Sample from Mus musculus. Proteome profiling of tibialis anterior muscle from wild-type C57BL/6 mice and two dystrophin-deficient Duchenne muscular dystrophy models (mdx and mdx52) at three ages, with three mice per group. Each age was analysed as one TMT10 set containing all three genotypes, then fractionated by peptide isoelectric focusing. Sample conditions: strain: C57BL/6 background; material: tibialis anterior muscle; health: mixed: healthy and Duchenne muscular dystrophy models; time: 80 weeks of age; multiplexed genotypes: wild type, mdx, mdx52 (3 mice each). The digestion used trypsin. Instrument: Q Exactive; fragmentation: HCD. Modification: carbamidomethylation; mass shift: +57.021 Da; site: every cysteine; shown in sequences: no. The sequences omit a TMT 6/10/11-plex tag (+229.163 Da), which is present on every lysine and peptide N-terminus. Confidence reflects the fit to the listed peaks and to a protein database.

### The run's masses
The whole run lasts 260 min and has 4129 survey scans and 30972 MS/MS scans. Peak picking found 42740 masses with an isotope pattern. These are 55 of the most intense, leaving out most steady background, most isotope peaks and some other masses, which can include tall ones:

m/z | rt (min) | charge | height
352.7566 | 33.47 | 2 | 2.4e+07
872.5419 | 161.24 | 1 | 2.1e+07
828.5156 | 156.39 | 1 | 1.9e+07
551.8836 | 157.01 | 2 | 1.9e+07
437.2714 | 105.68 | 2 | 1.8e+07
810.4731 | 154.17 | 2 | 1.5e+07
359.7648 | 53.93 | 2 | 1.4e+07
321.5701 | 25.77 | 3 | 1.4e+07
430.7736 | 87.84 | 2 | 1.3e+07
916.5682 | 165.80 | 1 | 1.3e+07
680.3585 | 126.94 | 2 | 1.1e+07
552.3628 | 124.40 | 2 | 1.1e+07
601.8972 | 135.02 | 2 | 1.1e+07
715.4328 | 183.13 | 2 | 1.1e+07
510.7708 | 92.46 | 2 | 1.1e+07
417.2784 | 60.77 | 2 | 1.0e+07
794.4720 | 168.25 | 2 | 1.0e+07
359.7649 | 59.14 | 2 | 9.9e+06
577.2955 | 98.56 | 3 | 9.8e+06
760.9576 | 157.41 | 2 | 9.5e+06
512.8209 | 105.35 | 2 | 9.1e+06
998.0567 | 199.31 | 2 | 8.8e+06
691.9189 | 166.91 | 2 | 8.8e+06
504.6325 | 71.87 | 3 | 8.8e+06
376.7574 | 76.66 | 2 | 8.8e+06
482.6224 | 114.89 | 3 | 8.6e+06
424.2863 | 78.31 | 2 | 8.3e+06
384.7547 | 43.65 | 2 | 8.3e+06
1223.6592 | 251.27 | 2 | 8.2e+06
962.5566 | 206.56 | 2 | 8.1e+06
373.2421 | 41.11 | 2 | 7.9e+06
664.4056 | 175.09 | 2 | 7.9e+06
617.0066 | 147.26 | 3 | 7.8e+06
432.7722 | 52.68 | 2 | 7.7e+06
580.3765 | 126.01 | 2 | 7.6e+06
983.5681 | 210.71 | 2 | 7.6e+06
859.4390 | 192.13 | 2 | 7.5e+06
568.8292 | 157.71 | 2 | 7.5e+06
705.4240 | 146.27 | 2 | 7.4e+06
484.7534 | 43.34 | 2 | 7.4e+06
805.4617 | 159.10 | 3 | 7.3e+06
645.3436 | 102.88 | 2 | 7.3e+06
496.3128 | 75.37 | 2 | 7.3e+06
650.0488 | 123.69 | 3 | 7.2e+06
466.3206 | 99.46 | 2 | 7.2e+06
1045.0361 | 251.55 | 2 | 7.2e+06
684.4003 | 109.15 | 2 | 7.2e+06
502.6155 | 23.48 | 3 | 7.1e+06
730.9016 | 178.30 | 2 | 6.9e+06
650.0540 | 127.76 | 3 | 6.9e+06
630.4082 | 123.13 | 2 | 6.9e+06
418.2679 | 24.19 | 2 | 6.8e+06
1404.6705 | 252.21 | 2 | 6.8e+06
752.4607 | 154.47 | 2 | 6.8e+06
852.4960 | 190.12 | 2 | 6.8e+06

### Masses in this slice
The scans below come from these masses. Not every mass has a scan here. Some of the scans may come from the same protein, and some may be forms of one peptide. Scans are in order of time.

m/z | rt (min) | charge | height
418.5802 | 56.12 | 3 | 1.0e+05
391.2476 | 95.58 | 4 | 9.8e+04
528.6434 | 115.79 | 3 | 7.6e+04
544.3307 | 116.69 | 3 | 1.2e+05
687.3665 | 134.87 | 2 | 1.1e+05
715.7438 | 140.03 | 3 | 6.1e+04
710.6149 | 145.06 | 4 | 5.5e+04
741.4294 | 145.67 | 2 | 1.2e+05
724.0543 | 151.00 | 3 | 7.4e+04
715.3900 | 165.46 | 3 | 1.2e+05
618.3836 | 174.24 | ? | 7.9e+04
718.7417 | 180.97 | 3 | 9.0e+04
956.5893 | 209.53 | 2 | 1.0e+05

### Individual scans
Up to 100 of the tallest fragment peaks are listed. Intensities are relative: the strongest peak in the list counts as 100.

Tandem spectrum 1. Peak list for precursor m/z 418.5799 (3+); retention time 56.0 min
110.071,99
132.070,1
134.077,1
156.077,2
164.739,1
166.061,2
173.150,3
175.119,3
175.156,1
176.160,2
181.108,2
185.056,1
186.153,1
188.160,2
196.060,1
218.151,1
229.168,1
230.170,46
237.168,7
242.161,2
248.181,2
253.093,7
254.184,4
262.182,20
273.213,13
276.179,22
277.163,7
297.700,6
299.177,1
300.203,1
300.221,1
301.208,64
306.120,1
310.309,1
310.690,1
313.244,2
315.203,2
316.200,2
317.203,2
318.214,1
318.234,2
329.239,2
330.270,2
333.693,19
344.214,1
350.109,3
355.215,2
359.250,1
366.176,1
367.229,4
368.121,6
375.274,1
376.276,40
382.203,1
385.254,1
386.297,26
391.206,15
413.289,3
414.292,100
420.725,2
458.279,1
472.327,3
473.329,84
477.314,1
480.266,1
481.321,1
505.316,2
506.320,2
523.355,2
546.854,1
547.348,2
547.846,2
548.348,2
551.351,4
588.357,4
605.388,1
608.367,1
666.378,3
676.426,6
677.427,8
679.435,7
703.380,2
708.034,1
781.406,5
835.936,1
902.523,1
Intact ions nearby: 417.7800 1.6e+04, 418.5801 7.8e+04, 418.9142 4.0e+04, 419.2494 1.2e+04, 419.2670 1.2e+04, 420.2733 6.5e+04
Marked peaks:
  376.276 y1
  473.329 y2
  237.168 y2(2+)
  588.357 y3
  703.380 y4
  420.725 y5(2+)
  301.208 b1
  414.292 b2
  551.351 b3
  276.179 b3(2+)
  666.378 b4
  333.693 b4(2+)
  781.406 b5
  391.206 b5(2+)
  359.250 y1-17
  382.203 b5-18(2+)
  273.213 a1
  386.297 a2
  523.355 a3
  253.093 internal HD
  366.176 internal IHD
  368.121 internal HDD
  110.071 H immonium
  230.170 whole tag
Top candidate: AIHDDPK
Certainty: secure
Protein: Nebulin (Neb, A0A571BF58)

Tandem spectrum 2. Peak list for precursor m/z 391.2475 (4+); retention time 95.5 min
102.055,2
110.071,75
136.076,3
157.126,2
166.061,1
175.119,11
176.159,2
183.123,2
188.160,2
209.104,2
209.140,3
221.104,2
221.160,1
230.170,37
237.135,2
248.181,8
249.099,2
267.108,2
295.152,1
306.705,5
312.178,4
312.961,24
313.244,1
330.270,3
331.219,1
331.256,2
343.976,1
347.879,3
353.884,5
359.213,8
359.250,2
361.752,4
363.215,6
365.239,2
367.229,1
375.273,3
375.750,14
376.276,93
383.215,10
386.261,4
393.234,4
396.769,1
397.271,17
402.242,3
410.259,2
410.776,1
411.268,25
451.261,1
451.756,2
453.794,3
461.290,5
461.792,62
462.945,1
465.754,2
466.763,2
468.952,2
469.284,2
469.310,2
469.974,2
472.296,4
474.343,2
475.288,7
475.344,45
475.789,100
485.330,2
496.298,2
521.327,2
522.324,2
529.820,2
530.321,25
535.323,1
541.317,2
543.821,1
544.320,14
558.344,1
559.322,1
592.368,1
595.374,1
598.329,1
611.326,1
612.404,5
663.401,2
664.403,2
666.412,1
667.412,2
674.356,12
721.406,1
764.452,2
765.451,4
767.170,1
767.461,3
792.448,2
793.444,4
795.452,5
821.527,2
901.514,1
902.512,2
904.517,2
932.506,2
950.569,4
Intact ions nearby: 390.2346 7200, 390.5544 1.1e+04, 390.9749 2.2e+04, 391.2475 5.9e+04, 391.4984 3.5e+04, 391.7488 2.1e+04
Marked peaks:
  376.276 y1
  475.344 y2
  612.404 y3
  306.705 y3(2+)
  393.234 b1
  375.750 b2(2+)
  821.527 b3
  411.268 b3(2+)
  950.569 b4
  475.789 b4(2+)
  544.320 b5(2+)
  363.215 b5(3+)
  359.250 y1-17
  595.374 y3-17
  795.452 y5-17
  365.239 a1
  521.327 precursor(3+)
  209.140 internal HV-28
  237.135 internal HV
  249.099 internal EH-18
  267.108 internal EH
  558.344 internal KAE
  102.055 E immonium
  110.071 H immonium
  136.076 Y immonium
  230.170 whole tag
Top candidate: YKAEHVK
Certainty: secure
Protein: Nebulin (Neb, A0A571BF58)

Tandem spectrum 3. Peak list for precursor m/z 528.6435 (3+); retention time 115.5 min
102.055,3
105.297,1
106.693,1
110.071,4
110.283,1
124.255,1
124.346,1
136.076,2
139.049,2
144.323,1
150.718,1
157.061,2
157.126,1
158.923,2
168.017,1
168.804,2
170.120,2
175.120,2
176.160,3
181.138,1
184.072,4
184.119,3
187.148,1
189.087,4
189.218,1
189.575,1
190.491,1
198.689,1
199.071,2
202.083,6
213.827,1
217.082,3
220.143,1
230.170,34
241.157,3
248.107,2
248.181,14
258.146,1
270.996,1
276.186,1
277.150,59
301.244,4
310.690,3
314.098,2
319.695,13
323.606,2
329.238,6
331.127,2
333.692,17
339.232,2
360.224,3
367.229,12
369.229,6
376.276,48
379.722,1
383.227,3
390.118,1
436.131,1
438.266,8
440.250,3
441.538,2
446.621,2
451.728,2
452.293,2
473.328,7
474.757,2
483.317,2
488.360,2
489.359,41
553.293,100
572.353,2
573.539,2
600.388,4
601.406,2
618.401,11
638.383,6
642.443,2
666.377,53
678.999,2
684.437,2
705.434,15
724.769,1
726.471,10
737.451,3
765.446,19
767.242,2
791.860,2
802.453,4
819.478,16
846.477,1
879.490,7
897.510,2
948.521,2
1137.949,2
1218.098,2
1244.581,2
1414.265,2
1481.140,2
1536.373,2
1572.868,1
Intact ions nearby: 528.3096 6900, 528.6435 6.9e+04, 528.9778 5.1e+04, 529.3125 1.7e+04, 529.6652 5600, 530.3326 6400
Marked peaks:
  376.276 y1
  489.359 y2
  618.401 y3
  705.434 y4
  819.478 y5
  367.229 b1
  184.119 b1(2+)
  438.266 b2
  553.293 b3
  277.150 b3(2+)
  666.377 b4
  333.692 b4(2+)
  765.446 b5
  383.227 b5(2+)
  879.490 b6
  440.250 b6(2+)
  600.388 y3-18
  802.453 y5-17
  474.757 b7-18(2+)
  339.232 a1
  638.383 a4
  737.451 a5
  184.072 internal NS-18
  189.087 internal SE-28
  199.071 internal SE-18
  202.083 internal NS
  217.082 internal SE
  331.127 internal NSE
  102.055 E immonium
  110.071 H immonium
  230.170 whole tag
Top candidate: HADLVNSELK
Certainty: secure
Protein: Nebulin (Neb, A0A571BF58)

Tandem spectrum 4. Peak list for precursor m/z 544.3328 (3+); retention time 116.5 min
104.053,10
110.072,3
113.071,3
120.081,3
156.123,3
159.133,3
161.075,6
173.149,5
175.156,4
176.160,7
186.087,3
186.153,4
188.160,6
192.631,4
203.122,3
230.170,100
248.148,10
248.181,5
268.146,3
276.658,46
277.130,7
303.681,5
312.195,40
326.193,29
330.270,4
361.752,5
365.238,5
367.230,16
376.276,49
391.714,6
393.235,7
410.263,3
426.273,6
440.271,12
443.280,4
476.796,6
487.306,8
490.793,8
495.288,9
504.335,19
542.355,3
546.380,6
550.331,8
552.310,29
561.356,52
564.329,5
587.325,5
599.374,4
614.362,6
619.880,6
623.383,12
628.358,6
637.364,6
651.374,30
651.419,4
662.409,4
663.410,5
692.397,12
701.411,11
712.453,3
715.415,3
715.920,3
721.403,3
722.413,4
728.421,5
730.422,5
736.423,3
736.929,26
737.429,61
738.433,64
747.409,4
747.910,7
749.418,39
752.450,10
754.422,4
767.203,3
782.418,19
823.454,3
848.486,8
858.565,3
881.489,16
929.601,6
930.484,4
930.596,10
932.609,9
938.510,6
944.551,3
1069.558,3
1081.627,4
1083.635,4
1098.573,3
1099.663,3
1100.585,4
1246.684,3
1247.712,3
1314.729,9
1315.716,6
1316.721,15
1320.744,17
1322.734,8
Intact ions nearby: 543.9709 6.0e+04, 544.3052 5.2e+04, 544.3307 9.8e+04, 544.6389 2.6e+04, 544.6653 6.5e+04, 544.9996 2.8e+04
Marked peaks:
  376.276 y1
  504.335 y2
  752.450 y4
  881.489 y5
  619.880 y6(2+)
  393.235 b1
  440.271 b3(2+)
  490.793 b4(2+)
  564.329 b5(2+)
  628.358 b6(2+)
  487.306 y2-17
  365.238 a1
  120.081 F immonium
  230.170 whole tag
Top candidate: YKETFQK
Certainty: secure
Protein: Nebulin (Neb, A0A571BF58)

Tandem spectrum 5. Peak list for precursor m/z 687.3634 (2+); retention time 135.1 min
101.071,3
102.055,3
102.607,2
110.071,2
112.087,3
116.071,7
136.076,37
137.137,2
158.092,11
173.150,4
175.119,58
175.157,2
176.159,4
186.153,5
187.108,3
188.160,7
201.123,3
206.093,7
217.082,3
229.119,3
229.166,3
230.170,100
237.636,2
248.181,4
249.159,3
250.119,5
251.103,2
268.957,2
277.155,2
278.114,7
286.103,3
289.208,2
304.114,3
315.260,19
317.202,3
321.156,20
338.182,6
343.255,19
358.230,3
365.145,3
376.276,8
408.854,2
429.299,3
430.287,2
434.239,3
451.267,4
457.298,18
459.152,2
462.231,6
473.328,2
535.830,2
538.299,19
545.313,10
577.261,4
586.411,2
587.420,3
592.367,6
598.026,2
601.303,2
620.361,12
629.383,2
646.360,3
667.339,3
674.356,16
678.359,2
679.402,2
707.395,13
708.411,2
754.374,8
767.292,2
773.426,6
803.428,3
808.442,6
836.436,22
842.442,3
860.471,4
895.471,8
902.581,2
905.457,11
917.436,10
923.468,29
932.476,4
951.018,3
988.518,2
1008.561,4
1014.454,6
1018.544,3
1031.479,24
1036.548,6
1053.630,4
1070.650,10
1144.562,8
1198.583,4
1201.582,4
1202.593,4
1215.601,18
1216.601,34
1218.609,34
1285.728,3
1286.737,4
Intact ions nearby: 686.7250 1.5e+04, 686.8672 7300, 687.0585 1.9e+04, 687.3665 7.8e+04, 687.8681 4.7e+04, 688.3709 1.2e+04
Marked peaks:
  175.119 y1
  338.182 y2
  451.267 y3
  538.299 y4
  667.339 y5
  754.374 y6
  917.436 y7
  1031.479 y8
  343.255 b1
  457.298 b2
  620.361 b3
  707.395 b4
  836.436 b5
  923.468 b6
  1036.548 b7
  158.092 y1-17
  321.156 y2-17
  434.239 y3-17
  1014.454 y8-17
  905.457 b6-18
  1018.544 b7-18
  315.260 a1
  429.299 a2
  592.367 a3
  679.402 a4
  808.442 a5
  895.471 a6
  1008.561 a7
  678.359 precursor-18(2+)
  201.123 internal SL
  217.082 internal SE
  249.159 internal LY-28
  250.119 internal NY-28
  251.103 internal YS
  277.155 internal LY
  278.114 internal NY
  286.103 internal SES-18
  304.114 internal SES
  365.145 internal NYS
  102.055 E immonium
  112.087 R-17 immonium
  136.076 Y immonium
  230.170 whole tag
Top candidate: INYSESLYR
Certainty: probable
Protein: Nebulin (Neb, A0A571BF58)

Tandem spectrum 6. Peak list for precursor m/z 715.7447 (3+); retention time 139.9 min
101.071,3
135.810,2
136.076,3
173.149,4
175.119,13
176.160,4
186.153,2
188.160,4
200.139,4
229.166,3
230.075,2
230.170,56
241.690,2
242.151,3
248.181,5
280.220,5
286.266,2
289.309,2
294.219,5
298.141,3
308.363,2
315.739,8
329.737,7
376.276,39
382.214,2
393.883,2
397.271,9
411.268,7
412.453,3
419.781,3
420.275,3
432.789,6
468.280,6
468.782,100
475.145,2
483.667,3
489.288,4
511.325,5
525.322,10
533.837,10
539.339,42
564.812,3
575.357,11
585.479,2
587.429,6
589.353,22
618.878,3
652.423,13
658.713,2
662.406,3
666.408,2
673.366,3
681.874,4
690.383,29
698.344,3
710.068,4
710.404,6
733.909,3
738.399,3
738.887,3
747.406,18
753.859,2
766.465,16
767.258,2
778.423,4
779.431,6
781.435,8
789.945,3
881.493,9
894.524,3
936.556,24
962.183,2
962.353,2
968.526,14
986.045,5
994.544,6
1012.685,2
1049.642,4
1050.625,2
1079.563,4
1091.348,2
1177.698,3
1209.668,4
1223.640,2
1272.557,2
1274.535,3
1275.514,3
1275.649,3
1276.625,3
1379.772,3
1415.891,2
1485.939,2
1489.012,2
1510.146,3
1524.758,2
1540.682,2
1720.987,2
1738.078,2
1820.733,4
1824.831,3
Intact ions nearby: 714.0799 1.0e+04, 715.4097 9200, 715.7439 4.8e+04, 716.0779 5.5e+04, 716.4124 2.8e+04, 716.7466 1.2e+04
Marked peaks:
  376.276 y1
  539.339 y2
  652.423 y3
  766.465 y4
  881.493 y5
  968.526 y6
  1209.668 y8
  587.429 b1
  294.219 b1(2+)
  329.737 b2(2+)
  411.268 b3(2+)
  936.556 b4
  468.782 b4(2+)
  1049.642 b5
  525.322 b5(2+)
  1177.698 b6
  589.353 b6(2+)
  690.383 b8(2+)
  747.406 b9(2+)
  1079.563 y7-17
  681.874 b8-17(2+)
  738.399 b9-18(2+)
  738.887 b9-17(2+)
  710.068 precursor-17(3+)
  230.075 internal DN
  242.151 internal LQ
  101.071 Q immonium
  136.076 Y immonium
  230.170 whole tag
  710.404 precursor-17(3+)+i
Top candidate: KAYDLQSDNLYK
Certainty: secure
Protein: Nebulin (Neb, A0A571BF58)

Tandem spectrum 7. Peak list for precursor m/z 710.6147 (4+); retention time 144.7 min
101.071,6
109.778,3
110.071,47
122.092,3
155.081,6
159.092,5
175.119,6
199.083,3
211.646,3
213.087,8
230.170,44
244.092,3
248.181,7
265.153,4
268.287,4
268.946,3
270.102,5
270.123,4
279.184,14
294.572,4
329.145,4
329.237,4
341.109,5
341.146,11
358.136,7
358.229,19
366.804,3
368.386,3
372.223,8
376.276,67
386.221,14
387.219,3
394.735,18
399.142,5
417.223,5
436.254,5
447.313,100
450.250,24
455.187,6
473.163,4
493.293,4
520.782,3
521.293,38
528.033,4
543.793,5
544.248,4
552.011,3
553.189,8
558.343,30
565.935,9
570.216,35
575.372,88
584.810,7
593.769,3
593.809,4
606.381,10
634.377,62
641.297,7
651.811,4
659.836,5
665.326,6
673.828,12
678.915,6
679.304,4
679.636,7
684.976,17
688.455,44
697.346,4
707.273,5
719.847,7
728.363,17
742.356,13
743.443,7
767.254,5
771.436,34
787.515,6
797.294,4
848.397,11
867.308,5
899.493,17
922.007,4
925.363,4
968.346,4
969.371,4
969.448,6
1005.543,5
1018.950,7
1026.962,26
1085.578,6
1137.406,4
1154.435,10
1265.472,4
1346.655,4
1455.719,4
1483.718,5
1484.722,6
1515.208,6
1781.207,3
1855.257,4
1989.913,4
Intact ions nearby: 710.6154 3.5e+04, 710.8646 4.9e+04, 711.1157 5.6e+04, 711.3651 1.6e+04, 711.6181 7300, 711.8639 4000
Marked peaks:
  376.276 y1
  447.313 y2
  575.372 y3
  688.455 y4
  358.229 b1
  521.293 b2
  634.377 b3
  771.436 b4
  386.221 b4(2+)
  899.493 b5
  450.250 b5(2+)
  1085.578 b6
  593.809 b7(2+)
  1346.655 b8
  673.828 b8(2+)
  1483.718 b9
  742.356 b9(2+)
  848.397 b11(2+)
  565.935 b11(3+)
  969.448 b13(2+)
  1026.962 b14(2+)
  684.976 b14(3+)
  558.343 y3-17
  584.810 b7-18(2+)
  493.293 a2
  606.381 a3
  743.443 a4
  1455.719 a9
  213.087 internal PD
  244.092 internal DQ
  329.145 internal NDV
  341.146 internal PDQ
  358.136 internal DQN
  399.142 internal TCH
  455.187 internal PDQN
  473.163 internal DQND
  570.216 internal PDQND
  101.071 Q immonium
  110.071 H immonium
  159.092 W immonium
  230.170 whole tag
  1484.722 b9+i
Top candidate: QYLHQWTCHPDQNDVIQAK
Certainty: secure
Protein: Nebulin (Neb, A0A571BF58)

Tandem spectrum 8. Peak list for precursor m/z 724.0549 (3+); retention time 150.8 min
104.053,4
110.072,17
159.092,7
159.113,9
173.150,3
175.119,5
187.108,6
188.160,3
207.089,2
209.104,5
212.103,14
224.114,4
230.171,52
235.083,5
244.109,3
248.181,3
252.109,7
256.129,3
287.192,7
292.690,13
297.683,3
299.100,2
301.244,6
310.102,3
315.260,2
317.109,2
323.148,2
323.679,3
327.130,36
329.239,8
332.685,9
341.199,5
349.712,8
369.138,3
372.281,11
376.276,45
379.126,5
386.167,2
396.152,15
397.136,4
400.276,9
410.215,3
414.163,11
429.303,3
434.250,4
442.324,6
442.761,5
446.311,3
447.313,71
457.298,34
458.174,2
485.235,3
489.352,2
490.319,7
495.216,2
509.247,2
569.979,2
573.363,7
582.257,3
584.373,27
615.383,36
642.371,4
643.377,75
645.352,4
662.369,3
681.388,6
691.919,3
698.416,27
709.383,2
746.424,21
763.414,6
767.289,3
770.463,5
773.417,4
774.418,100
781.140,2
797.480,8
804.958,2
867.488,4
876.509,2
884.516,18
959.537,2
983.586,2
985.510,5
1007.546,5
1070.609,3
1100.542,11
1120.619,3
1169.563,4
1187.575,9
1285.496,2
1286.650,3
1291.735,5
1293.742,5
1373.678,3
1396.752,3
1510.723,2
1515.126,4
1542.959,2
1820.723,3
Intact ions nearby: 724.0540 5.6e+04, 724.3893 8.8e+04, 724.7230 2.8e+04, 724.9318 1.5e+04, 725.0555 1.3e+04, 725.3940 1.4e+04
Marked peaks:
  376.276 y1
  447.313 y2
  584.373 y3
  292.690 y3(2+)
  698.416 y4
  349.712 y4(2+)
  797.480 y5
  884.516 y6
  442.761 y6(2+)
  983.586 y7
  1070.609 y8
  1396.752 y11
  287.192 b1
  400.276 b2
  457.298 b3
  643.377 b4
  774.418 b5
  985.510 b7
  1100.542 b8
  1187.575 b9
  1286.650 b10
  1373.678 b11
  681.388 y4-17
  341.199 y4-17(2+)
  867.488 y6-17
  434.250 y6-17(2+)
  1169.563 b9-18
  372.281 a2
  429.303 a3
  615.383 a4
  746.424 a5
  159.113 internal SV-28
  187.108 internal SV
  209.104 internal HA
  212.103 internal PN
  224.114 internal NH-28
  244.109 internal GW
  252.109 internal NH
  299.100 internal NDS-18
  317.109 internal NDS
  323.148 internal NHA
  327.130 internal PND
  414.163 internal PNDS
  458.174 internal MPND
  104.053 M immonium
  110.072 H immonium
  159.092 W immonium
  230.171 whole tag
Top candidate: GIGWMPNDSVSVNHAK
Certainty: secure
Protein: Nebulin (Neb, A0A571BF58)

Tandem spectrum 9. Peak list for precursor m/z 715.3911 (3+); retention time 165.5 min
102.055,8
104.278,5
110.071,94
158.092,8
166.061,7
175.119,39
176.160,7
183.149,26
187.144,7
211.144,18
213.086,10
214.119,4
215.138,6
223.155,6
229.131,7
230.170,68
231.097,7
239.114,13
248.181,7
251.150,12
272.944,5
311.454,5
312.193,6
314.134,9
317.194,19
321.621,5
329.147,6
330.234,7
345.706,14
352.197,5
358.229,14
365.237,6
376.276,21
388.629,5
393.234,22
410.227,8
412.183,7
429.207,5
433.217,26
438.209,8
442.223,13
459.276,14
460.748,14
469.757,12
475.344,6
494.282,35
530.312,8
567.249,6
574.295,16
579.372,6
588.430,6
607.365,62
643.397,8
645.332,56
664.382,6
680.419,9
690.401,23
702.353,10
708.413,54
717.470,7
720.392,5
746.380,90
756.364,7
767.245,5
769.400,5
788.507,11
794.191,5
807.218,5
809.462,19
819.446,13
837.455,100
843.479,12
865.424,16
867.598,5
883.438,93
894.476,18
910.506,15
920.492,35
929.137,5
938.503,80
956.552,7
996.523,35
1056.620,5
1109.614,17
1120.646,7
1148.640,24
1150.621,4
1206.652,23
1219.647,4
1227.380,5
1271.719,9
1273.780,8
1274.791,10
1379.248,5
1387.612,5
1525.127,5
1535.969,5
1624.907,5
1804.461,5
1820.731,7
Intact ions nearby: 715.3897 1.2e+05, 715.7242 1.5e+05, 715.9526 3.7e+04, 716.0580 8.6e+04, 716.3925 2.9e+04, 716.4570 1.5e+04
Marked peaks:
  175.119 y1
  317.194 y3
  574.295 y5
  645.332 y6
  746.380 y7
  883.438 y8
  442.223 y8(2+)
  996.523 y9
  1109.614 y10
  1206.652 y11
  769.400 y14(2+)
  393.234 b1
  494.282 b2
  607.365 b3
  708.413 b4
  837.455 b5
  938.503 b6
  1148.640 b8
  158.092 y1-17
  229.131 y2-17
  429.207 y4-17
  865.424 y8-18
  433.217 y8-18(2+)
  690.401 b4-18
  819.446 b5-18
  920.492 b6-18
  365.237 a1
  579.372 a3
  680.419 a4
  809.462 a5
  910.506 a6
  1120.646 a8
  183.149 internal PL-28
  187.144 internal TL-28
  211.144 internal PL
  213.086 internal TE-18
  215.138 internal TL
  223.155 internal LH-28
  231.097 internal TE
  239.114 internal HT
  251.150 internal LH
  312.193 internal TPL
  329.147 internal AQE
  352.197 internal LHT
  438.209 internal HTAQ
  102.055 E immonium
  110.071 H immonium
  230.170 whole tag
Top candidate: YTLTETPLLHTAQEAAR
Certainty: secure
Protein: Nebulin (Neb, A0A571BF58)

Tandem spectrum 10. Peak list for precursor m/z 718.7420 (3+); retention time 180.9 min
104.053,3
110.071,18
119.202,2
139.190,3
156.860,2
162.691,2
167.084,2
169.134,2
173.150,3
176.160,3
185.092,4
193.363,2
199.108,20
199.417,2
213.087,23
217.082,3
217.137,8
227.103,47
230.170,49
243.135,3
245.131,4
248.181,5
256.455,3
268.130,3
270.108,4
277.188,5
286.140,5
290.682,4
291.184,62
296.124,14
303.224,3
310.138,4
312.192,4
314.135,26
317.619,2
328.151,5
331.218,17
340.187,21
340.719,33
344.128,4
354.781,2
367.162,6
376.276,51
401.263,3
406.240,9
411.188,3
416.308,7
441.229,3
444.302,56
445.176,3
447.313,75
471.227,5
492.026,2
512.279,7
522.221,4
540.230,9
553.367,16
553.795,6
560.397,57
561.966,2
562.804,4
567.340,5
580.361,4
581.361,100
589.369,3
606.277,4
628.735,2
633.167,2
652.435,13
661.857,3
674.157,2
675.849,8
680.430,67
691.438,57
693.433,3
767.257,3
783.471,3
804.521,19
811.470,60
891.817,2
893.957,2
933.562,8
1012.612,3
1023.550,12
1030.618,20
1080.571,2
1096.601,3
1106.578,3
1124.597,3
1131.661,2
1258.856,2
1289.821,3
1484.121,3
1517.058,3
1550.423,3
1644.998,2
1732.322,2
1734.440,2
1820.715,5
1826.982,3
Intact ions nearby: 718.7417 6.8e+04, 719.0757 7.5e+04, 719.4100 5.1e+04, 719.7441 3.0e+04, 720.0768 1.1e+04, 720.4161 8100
Marked peaks:
  376.276 y1
  447.313 y2
  560.397 y3
  691.438 y4
  804.521 y5
  933.562 y6
  1030.618 y7
  1131.661 y8
  331.218 b1
  444.302 b2
  581.361 b3
  291.184 b3(2+)
  680.430 b4
  340.719 b4(2+)
  811.470 b5
  406.240 b5(2+)
  1023.550 b7
  512.279 b7(2+)
  1124.597 b8
  562.804 b8(2+)
  675.849 b10(2+)
  1012.612 y7-18
  1106.578 b8-18
  553.795 b8-18(2+)
  303.224 a1
  416.308 a2
  553.367 a3
  652.435 a4
  783.471 a5
  1096.601 a8
  185.092 internal PD-28
  199.108 internal TP
  213.087 internal PD
  217.082 internal DT
  217.137 internal IM-28
  227.103 internal PE
  243.135 internal EI
  245.131 internal IM
  296.124 internal PDT-18
  310.138 internal TPE-18
  314.135 internal PDT
  328.151 internal TPE
  340.187 internal PEI
  344.128 internal MPD
  411.188 internal PDTP
  441.229 internal TPEI
  445.176 internal MPDT
  471.227 internal PEIM
  540.230 internal PDTPE
  104.053 M immonium
  110.071 H immonium
  230.170 whole tag
Top candidate: TIHVMPDTPEIMLAK
Certainty: secure
Protein: Nebulin (Neb, A0A571BF58)

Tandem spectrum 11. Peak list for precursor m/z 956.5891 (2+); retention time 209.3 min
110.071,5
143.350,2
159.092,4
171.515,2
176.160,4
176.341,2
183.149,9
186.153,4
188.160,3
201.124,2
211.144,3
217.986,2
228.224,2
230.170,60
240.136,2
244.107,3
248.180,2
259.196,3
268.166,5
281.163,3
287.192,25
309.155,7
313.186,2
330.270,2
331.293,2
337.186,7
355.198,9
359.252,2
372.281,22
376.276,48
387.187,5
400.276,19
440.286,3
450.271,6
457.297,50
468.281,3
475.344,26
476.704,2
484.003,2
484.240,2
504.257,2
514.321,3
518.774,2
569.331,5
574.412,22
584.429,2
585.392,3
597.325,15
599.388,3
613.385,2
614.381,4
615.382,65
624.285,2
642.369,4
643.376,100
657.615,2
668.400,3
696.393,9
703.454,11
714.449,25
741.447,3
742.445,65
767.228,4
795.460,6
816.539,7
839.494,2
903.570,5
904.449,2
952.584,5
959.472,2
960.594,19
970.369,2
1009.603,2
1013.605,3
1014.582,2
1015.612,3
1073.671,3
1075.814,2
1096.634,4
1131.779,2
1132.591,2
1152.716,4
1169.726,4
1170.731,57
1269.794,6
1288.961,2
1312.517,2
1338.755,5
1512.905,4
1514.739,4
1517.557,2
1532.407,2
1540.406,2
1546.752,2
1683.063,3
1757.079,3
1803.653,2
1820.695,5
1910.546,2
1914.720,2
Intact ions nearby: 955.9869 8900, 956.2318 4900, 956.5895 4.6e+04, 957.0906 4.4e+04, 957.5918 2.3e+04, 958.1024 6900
Marked peaks:
  376.276 y1
  475.344 y2
  574.412 y3
  703.454 y4
  816.539 y5
  903.570 y6
  960.594 y7
  1073.671 y8
  1170.731 y9
  1269.794 y10
  1512.905 y12
  287.192 b1
  400.276 b2
  457.297 b3
  643.376 b4
  742.445 b5
  839.494 b6
  952.584 b7
  1009.603 b8
  1096.634 b9
  1338.755 b11
  359.252 y1-17
  1152.716 y9-18
  259.196 a1
  372.281 a2
  615.382 a4
  714.449 a5
  183.149 internal PI-28
  201.124 internal SL
  211.144 internal PI
  244.107 internal GW
  268.166 internal PIG
  355.198 internal PIGS
  387.187 internal GSLE
  468.281 internal PIGSL
  597.325 internal PIGSLE
  159.092 W immonium
  230.170 whole tag
Top candidate: GIGWVPIGSLEVVK
Certainty: secure
Protein: Nebulin (Neb, A0A571BF58)

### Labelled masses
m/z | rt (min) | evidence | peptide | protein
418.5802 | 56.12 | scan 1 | AIHDDPK | Neb
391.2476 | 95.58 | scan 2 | YKAEHVK | Neb
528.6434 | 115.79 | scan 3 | HADLVNSELK | Neb
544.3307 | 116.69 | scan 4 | YKETFQK | Neb
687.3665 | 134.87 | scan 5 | INYSESLYR | Neb
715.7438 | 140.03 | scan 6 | KAYDLQSDNLYK | Neb
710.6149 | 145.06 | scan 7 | QYLHQWTCHPDQNDVIQAK | Neb
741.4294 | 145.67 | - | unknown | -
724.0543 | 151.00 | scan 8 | GIGWMPNDSVSVNHAK | Neb
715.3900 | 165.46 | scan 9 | YTLTETPLLHTAQEAAR | Neb
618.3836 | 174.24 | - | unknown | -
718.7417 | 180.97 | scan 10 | TIHVMPDTPEIMLAK | Neb
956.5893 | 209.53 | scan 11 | GIGWVPIGSLEVVK | Neb

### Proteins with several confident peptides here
- Scans 1, 2, 3, 4, 5, 6, 7, 8, 9, 10 and 11: 11 peptides of Nebulin (Neb, A0A571BF58). These scans cover residues 3475-3483, 3534-3540, 3612-3623, 3631-3644, 3700-3714, 4845-4860, 4915-4931, 4974-4980, 5049-5067, 5209-5218 and 5990-5996 of its 7523 residues.